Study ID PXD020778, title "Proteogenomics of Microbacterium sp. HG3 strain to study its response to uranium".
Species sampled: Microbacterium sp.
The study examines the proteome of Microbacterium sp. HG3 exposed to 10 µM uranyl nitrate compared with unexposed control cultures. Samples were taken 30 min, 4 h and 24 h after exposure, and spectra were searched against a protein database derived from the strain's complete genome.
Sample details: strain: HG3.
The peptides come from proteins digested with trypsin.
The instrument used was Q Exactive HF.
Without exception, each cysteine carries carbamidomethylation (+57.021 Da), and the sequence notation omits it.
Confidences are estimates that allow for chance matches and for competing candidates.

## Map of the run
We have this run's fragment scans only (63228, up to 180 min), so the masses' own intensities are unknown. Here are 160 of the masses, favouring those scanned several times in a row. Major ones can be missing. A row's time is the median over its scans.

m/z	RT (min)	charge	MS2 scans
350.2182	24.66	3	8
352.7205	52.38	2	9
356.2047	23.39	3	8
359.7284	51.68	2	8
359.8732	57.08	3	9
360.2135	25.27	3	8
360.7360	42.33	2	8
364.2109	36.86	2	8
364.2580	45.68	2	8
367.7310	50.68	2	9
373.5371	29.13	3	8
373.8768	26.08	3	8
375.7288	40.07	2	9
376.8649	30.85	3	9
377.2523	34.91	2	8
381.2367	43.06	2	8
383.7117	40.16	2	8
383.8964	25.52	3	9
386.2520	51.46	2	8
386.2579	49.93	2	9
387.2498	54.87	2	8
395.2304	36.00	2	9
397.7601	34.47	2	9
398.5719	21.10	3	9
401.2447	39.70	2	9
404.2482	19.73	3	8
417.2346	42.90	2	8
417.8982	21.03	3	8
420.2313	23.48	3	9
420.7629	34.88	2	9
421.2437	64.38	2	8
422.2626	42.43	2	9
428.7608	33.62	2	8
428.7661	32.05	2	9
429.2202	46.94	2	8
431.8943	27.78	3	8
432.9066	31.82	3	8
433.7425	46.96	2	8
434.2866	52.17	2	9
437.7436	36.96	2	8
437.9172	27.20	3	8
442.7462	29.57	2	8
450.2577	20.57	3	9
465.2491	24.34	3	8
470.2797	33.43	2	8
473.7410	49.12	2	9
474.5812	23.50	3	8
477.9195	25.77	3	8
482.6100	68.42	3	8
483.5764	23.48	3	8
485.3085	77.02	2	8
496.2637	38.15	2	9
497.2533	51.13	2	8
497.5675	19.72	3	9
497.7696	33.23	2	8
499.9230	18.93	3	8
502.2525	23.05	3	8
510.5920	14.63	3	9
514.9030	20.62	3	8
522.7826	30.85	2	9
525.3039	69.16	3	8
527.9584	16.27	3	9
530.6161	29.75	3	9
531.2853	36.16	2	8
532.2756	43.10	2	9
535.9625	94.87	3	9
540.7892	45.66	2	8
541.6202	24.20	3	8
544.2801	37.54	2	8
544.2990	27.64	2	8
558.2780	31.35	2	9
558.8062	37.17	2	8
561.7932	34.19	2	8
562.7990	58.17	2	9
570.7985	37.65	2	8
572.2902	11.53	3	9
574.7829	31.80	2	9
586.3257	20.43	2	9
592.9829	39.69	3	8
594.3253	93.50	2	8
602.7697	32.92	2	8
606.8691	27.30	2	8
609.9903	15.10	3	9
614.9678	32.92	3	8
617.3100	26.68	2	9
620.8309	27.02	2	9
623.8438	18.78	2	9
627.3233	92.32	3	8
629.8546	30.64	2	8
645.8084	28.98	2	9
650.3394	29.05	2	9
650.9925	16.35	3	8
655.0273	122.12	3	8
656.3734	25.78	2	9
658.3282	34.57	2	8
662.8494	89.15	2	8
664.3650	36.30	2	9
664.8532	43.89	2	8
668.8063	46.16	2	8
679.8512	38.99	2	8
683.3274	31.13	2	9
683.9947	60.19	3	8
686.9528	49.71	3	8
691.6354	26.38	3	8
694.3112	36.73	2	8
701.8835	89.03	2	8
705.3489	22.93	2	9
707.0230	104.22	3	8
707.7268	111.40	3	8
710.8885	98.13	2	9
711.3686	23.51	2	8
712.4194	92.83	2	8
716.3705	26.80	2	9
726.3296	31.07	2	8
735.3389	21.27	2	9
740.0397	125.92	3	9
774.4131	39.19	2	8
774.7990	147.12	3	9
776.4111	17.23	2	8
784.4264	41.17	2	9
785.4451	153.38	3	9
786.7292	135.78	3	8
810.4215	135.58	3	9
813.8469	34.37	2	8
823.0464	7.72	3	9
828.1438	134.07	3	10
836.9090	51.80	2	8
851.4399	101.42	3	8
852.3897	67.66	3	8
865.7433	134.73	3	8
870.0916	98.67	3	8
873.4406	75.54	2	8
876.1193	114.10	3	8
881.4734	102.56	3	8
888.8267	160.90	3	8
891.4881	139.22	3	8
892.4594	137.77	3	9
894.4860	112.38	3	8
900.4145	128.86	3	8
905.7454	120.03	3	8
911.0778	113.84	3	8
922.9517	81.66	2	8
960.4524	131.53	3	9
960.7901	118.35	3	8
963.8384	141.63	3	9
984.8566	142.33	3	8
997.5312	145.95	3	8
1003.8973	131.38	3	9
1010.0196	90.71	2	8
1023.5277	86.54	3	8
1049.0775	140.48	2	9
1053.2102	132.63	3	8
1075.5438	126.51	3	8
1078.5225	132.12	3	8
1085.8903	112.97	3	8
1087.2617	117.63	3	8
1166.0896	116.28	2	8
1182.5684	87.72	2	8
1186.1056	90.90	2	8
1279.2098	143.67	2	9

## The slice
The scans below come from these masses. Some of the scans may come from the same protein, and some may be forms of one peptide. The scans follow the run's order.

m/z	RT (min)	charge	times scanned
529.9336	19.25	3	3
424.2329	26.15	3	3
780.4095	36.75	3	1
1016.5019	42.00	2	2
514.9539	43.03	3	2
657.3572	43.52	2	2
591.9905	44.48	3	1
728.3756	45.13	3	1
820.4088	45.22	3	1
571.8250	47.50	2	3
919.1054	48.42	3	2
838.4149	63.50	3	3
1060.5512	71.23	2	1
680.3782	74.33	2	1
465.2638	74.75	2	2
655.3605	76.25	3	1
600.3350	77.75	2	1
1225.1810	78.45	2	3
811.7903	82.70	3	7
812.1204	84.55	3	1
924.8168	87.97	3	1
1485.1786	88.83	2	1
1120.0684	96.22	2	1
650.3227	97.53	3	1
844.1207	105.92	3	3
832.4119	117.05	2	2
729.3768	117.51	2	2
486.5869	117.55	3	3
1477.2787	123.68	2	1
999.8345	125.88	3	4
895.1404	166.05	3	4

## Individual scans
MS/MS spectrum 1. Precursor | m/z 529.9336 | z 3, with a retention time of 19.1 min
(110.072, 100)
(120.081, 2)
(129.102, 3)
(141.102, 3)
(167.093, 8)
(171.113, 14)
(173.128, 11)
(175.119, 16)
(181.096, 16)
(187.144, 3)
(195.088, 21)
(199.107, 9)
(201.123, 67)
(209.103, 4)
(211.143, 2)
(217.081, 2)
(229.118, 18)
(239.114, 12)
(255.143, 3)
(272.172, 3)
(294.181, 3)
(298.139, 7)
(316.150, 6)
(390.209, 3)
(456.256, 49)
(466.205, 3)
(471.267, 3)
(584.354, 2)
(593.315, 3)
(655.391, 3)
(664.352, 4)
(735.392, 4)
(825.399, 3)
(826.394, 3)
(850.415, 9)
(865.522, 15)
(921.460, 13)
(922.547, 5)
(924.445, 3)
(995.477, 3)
Likeliest peptide: DLSLTHADAAHPSPR
Est. probability: 99%
Annotated peaks: Imm-H 110.072, y_1 175.119, a_2 201.123, internal-HA 209.103, b_2 229.118, internal-TH 239.114, y_2-NH3 255.143, y_2 272.172, b_3-H2O 298.139, b_3 316.150, y_4 456.256, y_5 593.315, y_6 664.352, y_7 735.392, y_8 850.415, y_9 921.460, b_9 924.445, b_10 995.477

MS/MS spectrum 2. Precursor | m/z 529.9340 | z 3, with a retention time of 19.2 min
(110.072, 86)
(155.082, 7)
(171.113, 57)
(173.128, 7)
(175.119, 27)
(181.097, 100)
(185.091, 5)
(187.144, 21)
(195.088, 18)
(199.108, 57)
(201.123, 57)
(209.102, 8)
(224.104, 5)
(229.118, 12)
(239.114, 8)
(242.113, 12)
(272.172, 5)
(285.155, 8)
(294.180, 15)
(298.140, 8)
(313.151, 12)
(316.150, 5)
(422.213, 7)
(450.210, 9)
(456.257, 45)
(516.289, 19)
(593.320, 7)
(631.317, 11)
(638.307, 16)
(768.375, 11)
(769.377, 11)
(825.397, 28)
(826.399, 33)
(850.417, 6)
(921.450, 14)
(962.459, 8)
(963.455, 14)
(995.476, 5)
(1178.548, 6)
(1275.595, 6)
The same precursor as scan 1 and at about the same time. Recurring here: scan 1's b_3, b_10, y_1, y_2, y_4, y_5, y_8 and y_9.
Likeliest peptide: DLSLTHADAAHPSPR
Est. probability: 99%
Annotated peaks: Imm-H 110.072, y_1 175.119, a_2 201.123, b_2 229.118, y_2 272.172, b_3-H2O 298.140, b_3 316.150, y_4 456.257, y_5 593.320, y_8 850.417, y_9 921.450, b_10 995.476

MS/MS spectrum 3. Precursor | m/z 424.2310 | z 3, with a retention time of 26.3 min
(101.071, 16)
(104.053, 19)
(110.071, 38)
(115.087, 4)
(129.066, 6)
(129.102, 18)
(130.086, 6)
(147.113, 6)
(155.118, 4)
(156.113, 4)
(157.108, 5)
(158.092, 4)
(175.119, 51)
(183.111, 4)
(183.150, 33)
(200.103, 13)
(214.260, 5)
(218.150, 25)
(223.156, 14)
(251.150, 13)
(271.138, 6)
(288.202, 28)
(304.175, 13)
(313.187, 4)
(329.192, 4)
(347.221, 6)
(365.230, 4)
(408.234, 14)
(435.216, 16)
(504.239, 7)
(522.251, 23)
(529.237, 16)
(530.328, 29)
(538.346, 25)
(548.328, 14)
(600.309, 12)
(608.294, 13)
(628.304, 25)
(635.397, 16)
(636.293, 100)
Likeliest peptide: RFMSNPIHIR
Est. probability: 99%
Annotated peaks: Imm-M 104.053, Imm-H 110.071, y_1-H2O 157.108, y_1-NH3 158.092, y_1 175.119, internal-IH-CO 223.156, internal-IH 251.150, y_2 288.202, b_2 304.175, y_3-NH3 408.234, b_3 435.216, b_4-H2O 504.239, b_4 522.251, y_4 538.346, a_5 608.294, y_5 635.397, b_5 636.293

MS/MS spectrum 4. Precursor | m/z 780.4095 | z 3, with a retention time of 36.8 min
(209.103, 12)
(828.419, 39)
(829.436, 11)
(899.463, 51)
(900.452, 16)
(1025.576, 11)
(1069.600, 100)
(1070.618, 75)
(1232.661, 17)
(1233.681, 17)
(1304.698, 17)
Likeliest peptide: RALAEATDAHAYPQTVGTPTLR
Est. probability: 60%
Competing matches: something else (confidence 40%)
Annotated peaks: internal-AH 209.103, b_8 828.419, b_9 899.463, y_10 1069.600, y_11 1232.661

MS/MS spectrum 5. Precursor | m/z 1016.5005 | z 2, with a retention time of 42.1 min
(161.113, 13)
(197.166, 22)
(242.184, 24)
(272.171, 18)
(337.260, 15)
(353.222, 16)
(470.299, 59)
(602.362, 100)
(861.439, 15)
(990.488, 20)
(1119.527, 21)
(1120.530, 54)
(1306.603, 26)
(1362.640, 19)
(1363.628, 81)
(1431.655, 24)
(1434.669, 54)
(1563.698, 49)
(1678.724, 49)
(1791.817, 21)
Likeliest peptide: KLLDEAGWEEGSDGIREK
Est. probability: 90%
Annotated peaks: b_2 242.184, b_3-H2O 337.260, b_4 470.299, y_5 602.362, y_8 861.439, y_9 990.488, y_10 1119.527, y_12 1362.640

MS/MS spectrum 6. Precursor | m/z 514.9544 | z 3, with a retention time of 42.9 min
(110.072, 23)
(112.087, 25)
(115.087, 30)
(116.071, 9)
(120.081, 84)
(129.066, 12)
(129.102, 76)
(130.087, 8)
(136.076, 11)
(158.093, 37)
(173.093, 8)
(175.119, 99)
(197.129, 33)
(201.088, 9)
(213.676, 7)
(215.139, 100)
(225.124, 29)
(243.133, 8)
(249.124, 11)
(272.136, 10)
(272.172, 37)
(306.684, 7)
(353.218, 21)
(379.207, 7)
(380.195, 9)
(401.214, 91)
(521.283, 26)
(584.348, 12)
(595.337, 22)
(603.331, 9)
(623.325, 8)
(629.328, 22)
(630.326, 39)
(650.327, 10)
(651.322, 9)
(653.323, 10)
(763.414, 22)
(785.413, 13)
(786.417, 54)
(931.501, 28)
Likeliest peptide: RDALRPALEAAGFR
Est. probability: 99%
Annotated peaks: Imm-R-NH3 112.087, Imm-F 120.081, y_1-NH3 158.093, y_1 175.119, b_2 272.136, b_5 2+ 306.684, y_3 379.207, y_5 521.283, b_5-NH3 595.337, y_6 650.327, y_7 763.414, y_9 931.501

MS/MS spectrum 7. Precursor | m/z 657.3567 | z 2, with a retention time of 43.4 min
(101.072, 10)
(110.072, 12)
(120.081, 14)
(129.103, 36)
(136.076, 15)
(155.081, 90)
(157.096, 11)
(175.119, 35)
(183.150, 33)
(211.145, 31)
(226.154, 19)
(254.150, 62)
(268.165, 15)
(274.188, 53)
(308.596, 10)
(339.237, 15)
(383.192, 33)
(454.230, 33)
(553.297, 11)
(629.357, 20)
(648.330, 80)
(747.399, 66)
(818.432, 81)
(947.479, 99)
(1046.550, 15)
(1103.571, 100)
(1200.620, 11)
Likeliest peptide: IPGVEAVSTGEVR
Est. probability: 99%
Annotated peaks: internal-GV-CO 129.103, internal-PG 155.081, internal-GV 157.096, y_1 175.119, a_2 183.150, b_2 211.145, internal-PGV 254.150, b_3 268.165, y_2 274.188, internal-PGVE 383.192, internal-PGVEA 454.230, internal-PGVEAV 553.297, y_6 648.330, y_7 747.399, y_8 818.432, y_9 947.479, y_10 1046.550, y_11 1103.571, y_12 1200.620

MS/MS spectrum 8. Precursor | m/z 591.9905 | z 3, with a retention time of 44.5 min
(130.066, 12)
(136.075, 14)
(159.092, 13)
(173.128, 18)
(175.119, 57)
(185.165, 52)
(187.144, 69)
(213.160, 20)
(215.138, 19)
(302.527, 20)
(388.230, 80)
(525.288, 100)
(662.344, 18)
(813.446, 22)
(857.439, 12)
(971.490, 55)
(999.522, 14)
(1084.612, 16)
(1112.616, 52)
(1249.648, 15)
Likeliest peptide: TLLVRDDWLHHGVGR
Est. probability: 99%
Annotated peaks: Imm-W 159.092, y_1 175.119, internal-LV-CO 185.165, a_2 187.144, internal-LV 213.160, b_2 215.138, y_4 388.230, y_5 525.288, y_6 662.344, b_7 813.446, b_8 999.522, a_9 1084.612, b_9 1112.616

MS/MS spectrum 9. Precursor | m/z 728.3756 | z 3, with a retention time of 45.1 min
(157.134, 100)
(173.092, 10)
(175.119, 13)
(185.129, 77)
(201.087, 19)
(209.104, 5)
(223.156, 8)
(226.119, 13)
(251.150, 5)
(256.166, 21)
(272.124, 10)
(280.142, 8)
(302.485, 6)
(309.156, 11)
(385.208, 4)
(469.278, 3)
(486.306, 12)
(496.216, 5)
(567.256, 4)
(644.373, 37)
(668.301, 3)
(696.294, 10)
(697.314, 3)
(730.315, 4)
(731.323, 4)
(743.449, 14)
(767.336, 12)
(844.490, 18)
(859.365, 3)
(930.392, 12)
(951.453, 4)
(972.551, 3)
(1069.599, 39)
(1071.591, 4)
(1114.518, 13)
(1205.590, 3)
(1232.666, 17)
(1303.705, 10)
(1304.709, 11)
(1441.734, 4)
Likeliest peptide: ALAEATDAHAYPQTVGTPTLR
Est. probability: 99%
Annotated peaks: a_2 157.134, internal-AT 173.092, y_1 175.119, b_2 185.129, internal-AE 201.087, internal-AH 209.104, internal-PQ 226.119, b_3 256.166, internal-AEA 272.124, internal-AHA 280.142, b_4 385.208, y_4-NH3 469.278, y_4 486.306, y_6 644.373, y_7 743.449, y_8 844.490, b_10 951.453, y_9 972.551, y_10 1069.599, b_11 1114.518, y_11 1232.666, y_12 1303.705, y_12 isotope 1304.709

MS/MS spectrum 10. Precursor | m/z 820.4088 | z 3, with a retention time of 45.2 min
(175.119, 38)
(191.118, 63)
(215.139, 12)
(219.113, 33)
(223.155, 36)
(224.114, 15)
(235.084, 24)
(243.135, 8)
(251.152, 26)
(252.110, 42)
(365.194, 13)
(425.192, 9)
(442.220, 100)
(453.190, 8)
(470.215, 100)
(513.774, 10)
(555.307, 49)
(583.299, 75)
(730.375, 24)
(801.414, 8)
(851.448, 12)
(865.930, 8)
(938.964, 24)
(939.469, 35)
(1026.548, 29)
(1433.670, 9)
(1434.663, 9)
Likeliest peptide: AFNHIFASEITSDGTPAGTPNRR
Est. probability: 85%
Competing matches: something else (confidence 15%)
Annotated peaks: y_1 175.119, a_2 191.118, internal-IT 215.139, b_2 219.113, internal-HI-CO 223.155, internal-NH-CO 224.114, internal-EI 243.135, internal-HI 251.152, internal-NH 252.110, internal-NHI 365.194, a_4 442.220, b_4-NH3 453.190, b_4 470.215, y_10 2+ 513.774, a_5 555.307, b_5 583.299, b_6 730.375, b_7 801.414, y_8-NH3 851.448, y_18 2+ 938.964, y_18 2+ isotope 939.469, y_10 1026.548, b_13 1433.670, b_13 isotope 1434.663

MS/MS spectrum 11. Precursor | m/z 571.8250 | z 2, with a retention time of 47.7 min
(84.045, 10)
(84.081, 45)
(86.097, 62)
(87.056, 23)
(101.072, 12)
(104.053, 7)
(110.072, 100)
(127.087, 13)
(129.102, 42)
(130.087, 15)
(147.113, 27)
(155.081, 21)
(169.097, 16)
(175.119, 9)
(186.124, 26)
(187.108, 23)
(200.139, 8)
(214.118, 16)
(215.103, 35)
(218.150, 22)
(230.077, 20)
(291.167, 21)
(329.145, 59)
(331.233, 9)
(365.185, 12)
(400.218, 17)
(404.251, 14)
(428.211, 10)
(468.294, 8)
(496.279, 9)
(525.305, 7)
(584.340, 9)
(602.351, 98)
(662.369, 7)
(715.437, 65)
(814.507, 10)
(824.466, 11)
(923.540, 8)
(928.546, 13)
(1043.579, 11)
Likeliest peptide: VDNVLPTIGSK
Est. probability: 99%
Annotated peaks: Imm-K-NH3 84.081, Imm-L/I 86.097, Imm-N 87.056, y_1-H2O 129.102, y_1-NH3 130.087, y_1 147.113, internal-NV-CO 186.124, a_2 187.108, internal-NV 214.118, b_2 215.103, internal-DN 230.077, y_3 291.167, b_3 329.145, a_4 400.218, y_4 404.251, b_4 428.211, y_6-H2O 584.340, y_6 602.351, y_7 715.437, y_8 814.507, y_9 928.546, y_10 1043.579

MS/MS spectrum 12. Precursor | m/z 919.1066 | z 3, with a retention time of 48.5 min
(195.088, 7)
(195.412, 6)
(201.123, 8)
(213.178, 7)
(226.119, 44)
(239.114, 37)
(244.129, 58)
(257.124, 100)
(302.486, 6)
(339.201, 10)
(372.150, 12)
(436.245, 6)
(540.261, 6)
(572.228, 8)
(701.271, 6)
Likeliest peptide: IDKPGTFHTLWSGDRTEIEAEDTH
Est. probability: 60%
Competing matches: something else (confidence 40%)
Annotated peaks: a_2 201.123, y_2-H2O 239.114, internal-DK 244.129, y_2 257.124, b_3-H2O 339.201, y_3 372.150, y_5 572.228, y_6 701.271

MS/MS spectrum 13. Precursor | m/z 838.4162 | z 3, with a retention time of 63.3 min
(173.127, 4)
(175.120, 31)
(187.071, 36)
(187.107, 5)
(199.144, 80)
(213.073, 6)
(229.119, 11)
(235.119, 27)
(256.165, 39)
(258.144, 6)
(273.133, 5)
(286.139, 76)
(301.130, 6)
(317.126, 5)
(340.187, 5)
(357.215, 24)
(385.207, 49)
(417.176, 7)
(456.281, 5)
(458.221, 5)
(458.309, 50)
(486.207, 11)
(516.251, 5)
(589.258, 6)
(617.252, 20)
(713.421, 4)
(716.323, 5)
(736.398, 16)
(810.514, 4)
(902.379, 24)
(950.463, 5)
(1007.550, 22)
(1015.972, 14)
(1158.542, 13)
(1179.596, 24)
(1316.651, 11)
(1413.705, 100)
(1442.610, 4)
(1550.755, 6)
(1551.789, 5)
Likeliest peptide: VVGEVMGQYHPHGDSAIYDALVR
Est. probability: 99%
Annotated peaks: y_1 175.120, internal-GE 187.071, b_2 199.144, internal-EV 229.119, internal-HP 235.119, b_3 256.165, internal-YH-CO 273.133, internal-VGE 286.139, internal-YH 301.130, internal-MGQ 317.126, a_4 357.215, b_4 385.207, internal-GEVM 417.176, y_4 458.309, internal-GQYH 486.207, y_6 736.398, y_9 1007.550, y_11 1179.596, y_12 1316.651, y_13 1413.705, y_14 1550.755

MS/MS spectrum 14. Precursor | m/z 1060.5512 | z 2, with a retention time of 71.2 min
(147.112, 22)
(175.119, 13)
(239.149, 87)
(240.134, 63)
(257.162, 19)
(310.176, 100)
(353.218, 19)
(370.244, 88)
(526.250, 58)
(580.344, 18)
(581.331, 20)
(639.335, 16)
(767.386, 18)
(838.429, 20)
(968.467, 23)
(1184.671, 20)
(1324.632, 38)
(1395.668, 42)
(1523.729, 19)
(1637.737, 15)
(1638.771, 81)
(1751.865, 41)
Likeliest peptide: QKIIDQANELEAQITDYK
Est. probability: 99%
Annotated peaks: y_1 147.112, b_2-H2O 239.149, b_2-NH3 240.134, b_2 257.162, y_2 310.176, b_3-NH3 353.218, b_3 370.244, y_4 526.250, b_5-H2O 580.344, b_5-NH3 581.331, y_5 639.335, y_6 767.386, y_7 838.429

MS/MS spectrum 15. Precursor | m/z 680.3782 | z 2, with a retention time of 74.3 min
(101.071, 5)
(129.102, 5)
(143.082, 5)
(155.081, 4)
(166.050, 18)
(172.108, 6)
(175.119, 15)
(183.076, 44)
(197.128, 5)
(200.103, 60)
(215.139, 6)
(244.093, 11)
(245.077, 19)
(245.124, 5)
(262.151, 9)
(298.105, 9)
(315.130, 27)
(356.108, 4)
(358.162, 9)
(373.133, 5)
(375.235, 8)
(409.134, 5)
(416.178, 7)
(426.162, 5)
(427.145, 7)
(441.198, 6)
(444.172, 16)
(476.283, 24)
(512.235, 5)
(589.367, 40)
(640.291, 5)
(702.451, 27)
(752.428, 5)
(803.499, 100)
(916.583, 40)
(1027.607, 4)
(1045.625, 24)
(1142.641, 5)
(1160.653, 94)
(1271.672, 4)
Likeliest peptide: AQDEITILTLSR
Est. probability: 99%
Annotated peaks: Imm-Q 101.071, a_2 172.108, y_1 175.119, b_2-NH3 183.076, internal-IT-H2O 197.128, b_2 200.103, internal-IT 215.139, internal-QD 244.093, internal-DE 245.077, y_2-NH3 245.124, y_2 262.151, b_3-NH3 298.105, b_3 315.130, internal-DEI 358.162, internal-QDE 373.133, y_3 375.235, a_4 416.178, b_4-H2O 426.162, b_4-NH3 427.145, b_4 444.172, y_4 476.283, y_5 589.367, b_6-H2O 640.291, y_6 702.451, y_7 803.499, y_8 916.583, y_9-H2O 1027.607, y_9 1045.625, y_10-H2O 1142.641, y_10 1160.653

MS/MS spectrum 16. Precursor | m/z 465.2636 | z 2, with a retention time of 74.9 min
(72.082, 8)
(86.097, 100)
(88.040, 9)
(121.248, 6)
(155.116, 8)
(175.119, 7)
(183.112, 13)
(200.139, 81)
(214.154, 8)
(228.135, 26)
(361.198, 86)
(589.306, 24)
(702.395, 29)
Likeliest peptide: NLLIDWR
Est. probability: 99%
Annotated peaks: Imm-L/I 86.097, Imm-D 88.040, y_1 175.119, a_2 200.139, b_2 228.135, y_2 361.198, y_4 589.306, y_5 702.395

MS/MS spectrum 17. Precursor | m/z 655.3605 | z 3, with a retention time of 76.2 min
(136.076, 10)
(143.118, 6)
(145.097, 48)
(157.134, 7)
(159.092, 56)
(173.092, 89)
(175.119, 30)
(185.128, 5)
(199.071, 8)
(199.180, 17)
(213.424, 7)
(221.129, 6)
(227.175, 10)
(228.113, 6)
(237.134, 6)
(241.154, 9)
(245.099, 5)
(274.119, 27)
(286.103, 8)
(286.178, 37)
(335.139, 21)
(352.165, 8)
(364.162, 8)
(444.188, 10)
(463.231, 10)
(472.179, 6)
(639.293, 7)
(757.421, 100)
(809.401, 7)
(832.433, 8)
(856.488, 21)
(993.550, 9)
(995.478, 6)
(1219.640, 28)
Likeliest peptide: TALLAAGFPEHVPGVTIDR
Est. probability: 90%
Annotated peaks: a_2 145.097, internal-AL-CO 157.134, b_2 173.092, y_1 175.119, internal-AL 185.128, internal-LL-CO 199.180, internal-LL 227.175, internal-HV 237.134, b_3 286.178, internal-PEH 364.162, internal-PEHV 463.231, y_7 757.421, y_8 856.488, y_9 993.550, y_11 1219.640

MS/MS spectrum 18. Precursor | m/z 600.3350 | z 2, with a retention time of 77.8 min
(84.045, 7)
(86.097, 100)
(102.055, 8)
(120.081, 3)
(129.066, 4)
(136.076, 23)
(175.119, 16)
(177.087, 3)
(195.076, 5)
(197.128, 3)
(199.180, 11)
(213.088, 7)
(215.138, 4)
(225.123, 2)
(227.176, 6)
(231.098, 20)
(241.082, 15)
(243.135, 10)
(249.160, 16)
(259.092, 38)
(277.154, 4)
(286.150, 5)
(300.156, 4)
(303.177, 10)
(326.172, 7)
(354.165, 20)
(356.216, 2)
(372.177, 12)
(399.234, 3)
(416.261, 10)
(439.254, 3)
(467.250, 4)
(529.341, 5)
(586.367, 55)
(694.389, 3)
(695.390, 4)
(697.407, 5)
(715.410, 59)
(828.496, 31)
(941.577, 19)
Likeliest peptide: EELLEGLIQR
Est. probability: 99%
Annotated peaks: Imm-E-H2O 84.045, Imm-L/I 86.097, a_1 102.055, y_1 175.119, internal-LL-CO 199.180, internal-EL-CO 215.138, internal-EL-H2O 225.123, internal-LL 227.176, a_2 231.098, b_2-H2O 241.082, internal-EL 243.135, b_2 259.092, y_2-NH3 286.150, internal-LEG 300.156, y_2 303.177, b_3-H2O 354.165, internal-ELL 356.216, b_3 372.177, y_3-NH3 399.234, y_3 416.261, b_4-H2O 467.250, y_4 529.341, y_5 586.367, y_6 715.410, y_7 828.496, y_8 941.577

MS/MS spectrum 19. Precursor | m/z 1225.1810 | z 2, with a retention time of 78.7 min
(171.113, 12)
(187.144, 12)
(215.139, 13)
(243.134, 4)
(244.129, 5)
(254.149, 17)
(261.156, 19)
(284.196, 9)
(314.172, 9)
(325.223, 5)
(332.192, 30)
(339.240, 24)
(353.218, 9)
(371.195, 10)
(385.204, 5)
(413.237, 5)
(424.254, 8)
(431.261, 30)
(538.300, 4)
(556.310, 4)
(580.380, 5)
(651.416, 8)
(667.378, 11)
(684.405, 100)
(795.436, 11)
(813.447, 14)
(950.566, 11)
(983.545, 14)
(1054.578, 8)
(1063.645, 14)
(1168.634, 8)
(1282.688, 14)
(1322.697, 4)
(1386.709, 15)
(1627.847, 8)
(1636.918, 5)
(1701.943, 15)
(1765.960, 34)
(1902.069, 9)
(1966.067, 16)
Likeliest peptide: VAIEAPLKQIAM[Oxidation]NAGLEPGVVANK
Est. probability: 99%
Annotated peaks: b_2 171.113, internal-IE-CO 215.139, internal-IE 243.134, y_2-NH3 244.129, internal-PGV 254.149, y_2 261.156, b_3 284.196, internal-AIE 314.172, y_3 332.192, internal-PLK 339.240, internal-PGVV 353.218, internal-AGLE 371.195, b_4 413.237, internal-PGVVA 424.254, y_4 431.261, internal-PGVVAN 538.300, internal-PLKQI 580.380, internal-PLKQIA 651.416, y_7-NH3 667.378, y_7 684.405, y_8-H2O 795.436, y_8 813.447, b_9 950.566, y_10 983.545, y_11 1054.578, b_10 1063.645, y_12 1168.634, y_14-CH4SO 1322.697, y_14 1386.709, y_16 1627.847, b_16 1636.918, b_17-CH4SO 1701.943, b_17 1765.960, y_19-CH4SO 1902.069, y_19 1966.067

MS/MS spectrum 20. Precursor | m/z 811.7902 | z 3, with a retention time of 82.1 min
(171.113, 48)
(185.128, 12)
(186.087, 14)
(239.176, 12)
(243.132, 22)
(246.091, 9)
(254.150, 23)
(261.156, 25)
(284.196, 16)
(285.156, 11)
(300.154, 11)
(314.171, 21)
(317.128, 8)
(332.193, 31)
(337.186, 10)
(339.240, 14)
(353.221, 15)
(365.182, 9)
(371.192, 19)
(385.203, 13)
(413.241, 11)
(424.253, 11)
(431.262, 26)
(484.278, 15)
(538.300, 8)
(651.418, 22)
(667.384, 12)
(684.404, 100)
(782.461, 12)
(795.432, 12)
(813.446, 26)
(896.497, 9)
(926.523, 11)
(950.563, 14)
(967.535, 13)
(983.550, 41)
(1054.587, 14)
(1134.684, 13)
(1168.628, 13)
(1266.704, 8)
Relative to scan 19, this peptide measures about 16.00 Da lighter. The peaks in common include that scan's y_2, y_3, y_4, y_7, y_8, y_10, y_11 and y_12.
Likeliest peptide: VAIEAPLKQIAMNAGLEPGVVANK
Est. probability: 99%
Annotated peaks: b_2 171.113, internal-AI 185.128, internal-NA 186.087, internal-IE 243.132, internal-MN 246.091, internal-PGV 254.150, y_2 261.156, b_3 284.196, internal-VAN 285.156, internal-GLE 300.154, internal-AIE 314.171, internal-AMN 317.128, y_3 332.193, internal-PLK 339.240, internal-PGVV 353.221, internal-AGLE 371.192, b_4 413.241, internal-PGVVA 424.253, y_4 431.262, b_5 484.278, internal-PGVVAN 538.300, internal-PLKQIA 651.418, y_7-NH3 667.384, y_7 684.404, y_8-H2O 795.432, y_8 813.446, y_9 926.523, b_9 950.563, y_10 983.550, y_11 1054.587, b_11 1134.684, y_12 1168.628

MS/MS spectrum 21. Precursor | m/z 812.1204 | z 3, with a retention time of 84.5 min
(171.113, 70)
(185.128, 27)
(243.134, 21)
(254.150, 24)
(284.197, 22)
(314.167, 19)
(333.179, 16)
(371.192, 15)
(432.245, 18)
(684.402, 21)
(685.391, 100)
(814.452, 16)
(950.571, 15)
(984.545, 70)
Compared with scan 20, this peptide measures about 0.99 Da heavier. The peaks in common include scan 20's b_2, b_3 and b_9. Moved by the same mass: that scan's y_3 to 333.179, y_4 to 432.245, y_7 to 685.391, y_10 to 984.545.
Likeliest peptide: VAIEAPLKQIAMNAGLEPGVVAN[Deamidated]K
Est. probability: 85%
Competing matches: something else (confidence 15%)
Annotated peaks: b_2 171.113, internal-AI 185.128, internal-IE 243.134, internal-PGV 254.150, b_3 284.197, y_3 333.179, internal-AGLE 371.192, y_4 432.245, y_7 685.391, b_9 950.571, y_10 984.545

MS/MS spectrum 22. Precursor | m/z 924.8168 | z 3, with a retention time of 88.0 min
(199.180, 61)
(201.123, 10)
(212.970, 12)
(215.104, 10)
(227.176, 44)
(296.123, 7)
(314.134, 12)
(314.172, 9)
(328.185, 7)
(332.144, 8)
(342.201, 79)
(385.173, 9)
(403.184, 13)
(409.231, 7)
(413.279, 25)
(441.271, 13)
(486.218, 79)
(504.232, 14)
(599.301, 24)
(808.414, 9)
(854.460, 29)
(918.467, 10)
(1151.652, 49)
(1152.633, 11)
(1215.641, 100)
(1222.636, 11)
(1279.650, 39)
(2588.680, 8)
Likeliest peptide: LLDVVTPLTQEHFGPGVDAGLGFPHR
Est. probability: 90%
Annotated peaks: a_2 199.180, b_2 227.176, internal-DVV 314.172, internal-LDV 328.185, b_3 342.201, y_3 409.231, a_4 413.279, b_4 441.271, y_8 854.460, y_12 1222.636, y_13 1279.650

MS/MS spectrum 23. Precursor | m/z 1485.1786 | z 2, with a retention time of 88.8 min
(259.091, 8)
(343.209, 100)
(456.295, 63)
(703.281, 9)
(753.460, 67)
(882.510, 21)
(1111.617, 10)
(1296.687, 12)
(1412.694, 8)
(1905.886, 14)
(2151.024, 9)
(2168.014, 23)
Likeliest peptide: DIEEDTVDFTDN[Deamidated]YDGQTQEPTVLPAR
Est. probability: 60%
Competing matches: DIEEDTVDFTDNYDGQTQEPTVLPAR picked at isotope +1 (confidence 25%); DIEEDTVDFTDNYDGQ[Deamidated]TQEPTVLPAR (confidence 5%)
Either deamidation, or the instrument picked a heavier isotope.
Annotated peaks, taking the likeliest candidate: internal-EE 259.091, y_3 343.209, y_4 456.295, b_6 703.281, y_7 753.460, y_8 882.510, y_10 1111.617, y_12 1296.687, y_17 1905.886, y_19 2168.014

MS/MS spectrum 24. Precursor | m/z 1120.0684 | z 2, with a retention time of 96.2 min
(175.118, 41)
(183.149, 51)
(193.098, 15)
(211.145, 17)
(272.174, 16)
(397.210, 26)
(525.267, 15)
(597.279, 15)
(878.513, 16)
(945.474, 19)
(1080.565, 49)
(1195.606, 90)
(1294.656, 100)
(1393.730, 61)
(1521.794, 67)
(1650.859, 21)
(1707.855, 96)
Likeliest peptide: GYTPIGEQVVDSDVYSQLLR
Est. probability: 90%
Annotated peaks: y_1 175.118, internal-PI-CO 183.149, a_2 193.098, internal-PI 211.145, internal-PIGE 397.210, internal-PIGEQ 525.267, y_7 878.513, b_9 945.474, y_9 1080.565, y_10 1195.606, y_11 1294.656, y_12 1393.730, y_13 1521.794, y_14 1650.859, y_15 1707.855

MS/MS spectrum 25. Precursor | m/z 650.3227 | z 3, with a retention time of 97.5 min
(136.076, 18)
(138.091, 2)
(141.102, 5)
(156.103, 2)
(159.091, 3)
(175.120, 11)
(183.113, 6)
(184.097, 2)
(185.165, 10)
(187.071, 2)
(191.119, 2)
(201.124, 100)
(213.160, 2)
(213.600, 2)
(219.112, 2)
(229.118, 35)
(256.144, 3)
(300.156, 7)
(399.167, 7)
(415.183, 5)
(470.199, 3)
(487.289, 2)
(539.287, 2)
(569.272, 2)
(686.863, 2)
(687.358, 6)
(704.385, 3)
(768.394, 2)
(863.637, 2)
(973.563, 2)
Likeliest peptide: DLADYPWDAVVPFRER
Est. probability: 90%
Annotated peaks: Imm-Y 136.076, Imm-W 159.091, y_1 175.120, internal-AD 187.071, a_2 201.124, b_2 229.118, b_3 300.156, internal-PWD 399.167, b_4 415.183, y_8 2+ 487.289, internal-PWDAV 569.272, y_5-NH3 687.358, y_5 704.385, y_8 973.563

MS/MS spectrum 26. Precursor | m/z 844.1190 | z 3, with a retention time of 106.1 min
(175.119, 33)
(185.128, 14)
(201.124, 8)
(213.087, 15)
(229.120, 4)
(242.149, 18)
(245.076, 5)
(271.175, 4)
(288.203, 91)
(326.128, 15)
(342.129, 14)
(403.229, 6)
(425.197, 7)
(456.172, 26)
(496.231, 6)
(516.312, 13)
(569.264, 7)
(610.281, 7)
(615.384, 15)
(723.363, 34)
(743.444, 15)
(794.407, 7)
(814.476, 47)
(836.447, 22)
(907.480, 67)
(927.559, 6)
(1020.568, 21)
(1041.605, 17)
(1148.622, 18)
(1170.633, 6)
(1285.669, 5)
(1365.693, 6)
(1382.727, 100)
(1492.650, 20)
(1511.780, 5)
Likeliest peptide: GMHVANLLALQPDENIAQVLDIR
Est. probability: 99%
Annotated peaks: y_1 175.119, internal-LA 185.128, internal-LD-CO 201.124, internal-PD 213.087, internal-LD 229.120, internal-LQ 242.149, internal-DE 245.076, y_2-NH3 271.175, y_2 288.203, b_3 326.128, internal-PDE 342.129, y_3 403.229, b_4 425.197, internal-PDEN 456.172, b_5 496.231, y_4 516.312, b_6 610.281, y_5 615.384, b_7 723.363, y_6 743.444, y_7 814.476, b_8 836.447, b_9 907.480, y_8 927.559, b_10 1020.568, y_9 1041.605, b_11 1148.622, y_10 1170.633, y_11 1285.669, y_12-NH3 1365.693, y_12 1382.727

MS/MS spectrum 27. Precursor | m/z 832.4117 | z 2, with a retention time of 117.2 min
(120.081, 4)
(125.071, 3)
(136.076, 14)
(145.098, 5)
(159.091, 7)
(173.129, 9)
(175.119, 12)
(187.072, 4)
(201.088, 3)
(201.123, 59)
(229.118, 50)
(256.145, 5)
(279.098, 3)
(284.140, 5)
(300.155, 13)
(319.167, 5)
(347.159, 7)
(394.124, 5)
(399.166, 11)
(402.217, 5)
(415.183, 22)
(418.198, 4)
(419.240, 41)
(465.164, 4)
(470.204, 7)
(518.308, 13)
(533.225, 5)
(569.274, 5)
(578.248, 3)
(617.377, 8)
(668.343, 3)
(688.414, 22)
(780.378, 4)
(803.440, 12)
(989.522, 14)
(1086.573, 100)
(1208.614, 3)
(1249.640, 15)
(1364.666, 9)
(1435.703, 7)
Against scan 25, the neutral mass is about 285.14 Da lighter. The peaks in common include that scan's b_2, b_3, b_4 and y_1. Moved by the same mass: that scan's y_5 to 419.240 (y_3 here), y_8 to 688.414 (y_6 here).
Likeliest peptide: DLADYPWDAVVPFR
Est. probability: 99%
Annotated peaks: Imm-F 120.081, Imm-Y 136.076, Imm-W 159.091, y_1 175.119, internal-AD 187.072, a_2 201.123, b_2 229.118, internal-PW-CO 256.145, internal-DY 279.098, internal-PW 284.140, b_3 300.155, internal-PWD 399.166, b_4 415.183, y_3 419.240, internal-PWDA 470.204, y_4 518.308, internal-PWDAV 569.274, b_5 578.248, y_5 617.377, internal-PWDAVV 668.343, y_6 688.414, y_7 803.440, y_8 989.522, y_9 1086.573, y_10 1249.640, y_11 1364.666, y_12 1435.703

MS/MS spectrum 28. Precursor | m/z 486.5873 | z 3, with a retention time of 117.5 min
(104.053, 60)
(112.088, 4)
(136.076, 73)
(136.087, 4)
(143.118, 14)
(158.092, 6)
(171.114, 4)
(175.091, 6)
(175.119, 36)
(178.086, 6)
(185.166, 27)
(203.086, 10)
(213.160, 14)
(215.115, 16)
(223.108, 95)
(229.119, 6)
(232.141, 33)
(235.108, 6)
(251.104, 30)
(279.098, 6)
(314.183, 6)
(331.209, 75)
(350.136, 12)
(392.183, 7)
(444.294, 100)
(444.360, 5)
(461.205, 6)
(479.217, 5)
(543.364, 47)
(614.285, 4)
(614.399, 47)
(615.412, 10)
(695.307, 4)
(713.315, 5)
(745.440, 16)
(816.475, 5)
Likeliest peptide: SYLDYAMAVIVGR
Est. probability: 99%
Annotated peaks: Imm-M 104.053, Imm-R-NH3 112.088, Imm-Y 136.076, internal-AV-CO 143.118, y_1-NH3 158.092, internal-AV 171.114, internal-AM-CO 175.091, y_1 175.119, internal-VI-CO 185.166, internal-AM 203.086, internal-VI 213.160, y_2-NH3 215.115, a_2 223.108, internal-LD 229.119, y_2 232.141, internal-YA 235.108, b_2 251.104, internal-DY 279.098, y_3-NH3 314.183, y_3 331.209, internal-DYA 350.136, internal-YLD 392.183, y_4 444.294, b_4-H2O 461.205, b_4 479.217, y_5 543.364, y_6 614.399, b_6-H2O 695.307, b_6 713.315, y_7 745.440, y_8 816.475

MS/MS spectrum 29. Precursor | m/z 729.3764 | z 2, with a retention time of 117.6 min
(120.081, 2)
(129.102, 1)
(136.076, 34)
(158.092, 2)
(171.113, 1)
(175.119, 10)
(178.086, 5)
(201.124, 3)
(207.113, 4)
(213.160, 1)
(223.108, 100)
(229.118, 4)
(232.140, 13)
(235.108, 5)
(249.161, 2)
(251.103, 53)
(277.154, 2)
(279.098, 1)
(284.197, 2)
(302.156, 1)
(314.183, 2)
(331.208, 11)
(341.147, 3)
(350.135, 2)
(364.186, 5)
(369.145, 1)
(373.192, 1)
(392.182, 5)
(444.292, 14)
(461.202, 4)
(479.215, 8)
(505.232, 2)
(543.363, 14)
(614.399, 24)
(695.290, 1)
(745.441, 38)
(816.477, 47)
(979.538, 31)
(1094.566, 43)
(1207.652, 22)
Same neutral mass as scan 28, in a different charge state and at about the same time. The peaks in common include that scan's y_1, y_2, y_3, y_4, y_5, y_6, y_7 and y_8.
Likeliest peptide: SYLDYAMAVIVGR
Est. probability: 99%
Annotated peaks: Imm-Y 136.076, y_1-NH3 158.092, internal-AV 171.113, y_1 175.119, internal-LD-CO 201.124, internal-YA-CO 207.113, internal-VI 213.160, a_2 223.108, internal-LD 229.118, y_2 232.140, internal-YA 235.108, internal-YL-CO 249.161, b_2 251.103, internal-YL 277.154, internal-DY 279.098, internal-AVI 284.197, internal-MAV 302.156, y_3-NH3 314.183, y_3 331.208, internal-DYA 350.135, b_3 364.186, internal-AMAV 373.192, internal-YLD 392.182, y_4 444.292, b_4-H2O 461.202, b_4 479.215, y_5 543.363, y_6 614.399, y_7 745.441, y_8 816.477, y_9 979.538, y_10 1094.566, y_11 1207.652

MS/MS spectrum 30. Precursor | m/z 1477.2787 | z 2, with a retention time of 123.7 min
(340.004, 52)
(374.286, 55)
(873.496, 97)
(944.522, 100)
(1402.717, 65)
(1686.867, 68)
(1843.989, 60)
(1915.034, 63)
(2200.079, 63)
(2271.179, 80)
Likeliest peptide: ELAQQIADGLAGVDGIASAEVAGPGFINIR picked at isotope +1
Est. probability: 60%
Competing matches: something else (confidence 40%)
Annotated peaks: y_8 873.496, y_9 944.522, y_17 1686.867

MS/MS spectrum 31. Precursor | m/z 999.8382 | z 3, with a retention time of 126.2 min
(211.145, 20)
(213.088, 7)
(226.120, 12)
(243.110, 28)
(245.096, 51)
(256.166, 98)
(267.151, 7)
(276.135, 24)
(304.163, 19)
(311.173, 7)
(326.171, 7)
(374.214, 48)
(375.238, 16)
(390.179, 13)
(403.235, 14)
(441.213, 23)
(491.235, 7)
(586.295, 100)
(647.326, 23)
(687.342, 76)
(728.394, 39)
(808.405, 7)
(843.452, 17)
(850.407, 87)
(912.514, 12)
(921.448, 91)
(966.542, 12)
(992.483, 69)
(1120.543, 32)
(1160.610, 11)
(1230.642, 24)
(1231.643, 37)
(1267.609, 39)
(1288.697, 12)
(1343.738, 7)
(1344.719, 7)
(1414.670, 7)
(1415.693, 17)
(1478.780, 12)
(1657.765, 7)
Likeliest peptide: GVVFPM[Oxidation]PVNLGTINQFFQAAYTPDQAR
Est. probability: 99%
Annotated peaks: internal-PD 213.088, internal-NQ 243.110, internal-PM[Oxidation] 245.096, b_3 256.166, internal-QF 276.135, internal-PVN 311.173, y_3 374.214, a_4 375.238, internal-NQF 390.179, b_4 403.235, internal-VFPM[Oxidation] 491.235, y_5 586.295, b_6 647.326, y_6 687.342, b_8 843.452, y_7 850.407, y_8 921.448, y_9 992.483, y_10 1120.543, y_11 1267.609, y_12 1414.670

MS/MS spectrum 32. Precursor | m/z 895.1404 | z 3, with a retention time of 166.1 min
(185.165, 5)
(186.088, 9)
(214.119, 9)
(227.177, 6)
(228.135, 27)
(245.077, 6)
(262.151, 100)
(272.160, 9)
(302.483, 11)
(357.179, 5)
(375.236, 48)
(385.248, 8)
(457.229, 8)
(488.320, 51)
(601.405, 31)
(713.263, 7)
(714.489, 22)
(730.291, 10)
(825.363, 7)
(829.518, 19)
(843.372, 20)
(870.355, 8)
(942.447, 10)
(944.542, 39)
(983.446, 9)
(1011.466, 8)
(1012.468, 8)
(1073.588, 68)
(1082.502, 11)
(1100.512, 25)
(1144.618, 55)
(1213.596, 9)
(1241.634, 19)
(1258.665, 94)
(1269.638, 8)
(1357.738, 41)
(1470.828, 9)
Likeliest peptide: LNEEDELVSALLVNAEDDILLISR
Est. probability: 99%
Annotated peaks: internal-NA 186.088, internal-VN 214.119, internal-LL 227.177, b_2 228.135, internal-ED 245.077, y_2 262.151, internal-SAL 272.160, b_3 357.179, y_3 375.236, internal-SALL 385.248, internal-DELV 457.229, y_4 488.320, y_5 601.405, b_6-NH3 713.263, y_6 714.489, b_6 730.291, b_7-H2O 825.363, y_7 829.518, b_7 843.372, b_8 942.447, y_8 944.542, b_9-H2O 1011.466, b_9-H2O isotope 1012.468, y_9 1073.588, b_10-H2O 1082.502, b_10 1100.512, y_10 1144.618, b_11 1213.596, y_11-NH3 1241.634, y_11 1258.665, y_12 1357.738, y_13 1470.828

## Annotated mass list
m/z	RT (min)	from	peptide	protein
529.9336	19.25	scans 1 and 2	DLSLTHADAAHPSPR	-
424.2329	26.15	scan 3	RFMSNPIHIR	-
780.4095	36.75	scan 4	RALAEATDAHAYPQTVGTPTLR (uncertain)	dapC, if the peptide is right
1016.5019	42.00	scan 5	KLLDEAGWEEGSDGIREK	-
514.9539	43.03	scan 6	RDALRPALEAAGFR	dapC
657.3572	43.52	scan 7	IPGVEAVSTGEVR	-
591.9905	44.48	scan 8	TLLVRDDWLHHGVGR	Amino-acid N-acetyltransferase (A0ACD4B4W9)
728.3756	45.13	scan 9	ALAEATDAHAYPQTVGTPTLR	dapC
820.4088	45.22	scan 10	AFNHIFASEITSDGTPAGTPNRR	-
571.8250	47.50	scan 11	VDNVLPTIGSK	dapC
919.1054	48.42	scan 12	IDKPGTFHTLWSGDRTEIEAEDTH (uncertain)	-
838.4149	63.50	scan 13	VVGEVMGQYHPHGDSAIYDALVR	gyrA
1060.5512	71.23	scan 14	QKIIDQANELEAQITDYK	gyrA
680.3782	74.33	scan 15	AQDEITILTLSR	Response regulator (A0AAJ6APU4)
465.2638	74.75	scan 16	NLLIDWR	DNA photolyase family protein (A0ACD4BB21)
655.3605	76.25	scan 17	TALLAAGFPEHVPGVTIDR	-
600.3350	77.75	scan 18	EELLEGLIQR	gyrA
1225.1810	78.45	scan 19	VAIEAPLKQIAM[Oxidation]NAGLEPGVVANK	-
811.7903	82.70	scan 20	VAIEAPLKQIAMNAGLEPGVVANK	-
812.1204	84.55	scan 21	VAIEAPLKQIAMNAGLEPGVVAN[Deamidated]K	-
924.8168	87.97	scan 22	LLDVVTPLTQEHFGPGVDAGLGFPHR	-
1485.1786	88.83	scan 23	DIEEDTVDFTDN[Deamidated]YDGQTQEPTVLPAR (uncertain)	gyrA
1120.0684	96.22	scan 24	GYTPIGEQVVDSDVYSQLLR	Amino-acid N-acetyltransferase (A0ACD4B4W9)
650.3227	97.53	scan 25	DLADYPWDAVVPFRER	dapC
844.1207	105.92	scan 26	GMHVANLLALQPDENIAQVLDIR	gyrA
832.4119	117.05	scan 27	DLADYPWDAVVPFR	dapC
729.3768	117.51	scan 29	SYLDYAMAVIVGR	gyrA
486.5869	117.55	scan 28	SYLDYAMAVIVGR	gyrA
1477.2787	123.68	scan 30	ELAQQIADGLAGVDGIASAEVAGPGFINIR picked at isotope +1 (uncertain)	-
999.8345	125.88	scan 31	GVVFPM[Oxidation]PVNLGTINQFFQAAYTPDQAR	-
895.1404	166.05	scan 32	LNEEDELVSALLVNAEDDILLISR	gyrA

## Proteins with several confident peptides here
- Scans 6, 9, 11, 25 and 27: 5 peptides of Aminotransferase (dapC, A0AAJ5V954, Microbacterium maritypicum). These scans cover residues 5-20, 47-67, 85-95 and 288-301 of its 374 residues. Scan 4 may belong here too.
- Scans 8 and 24: 2 peptides of Amino-acid N-acetyltransferase (NMQ05_15685, A0ACD4B4W9, Microbacterium maritypicum). These scans cover residues 72-86 and 118-137 of its 166 residues.
- Scans 13, 14, 18, 23, 26, 28, 29 and 32: 7 peptides of DNA gyrase subunit A (gyrA, A0ACD4B600, Microbacterium maritypicum). These scans cover residues 28-40, 77-99, 145-170, 214-223, 449-466, 594-616 and 654-677 of its 851 residues.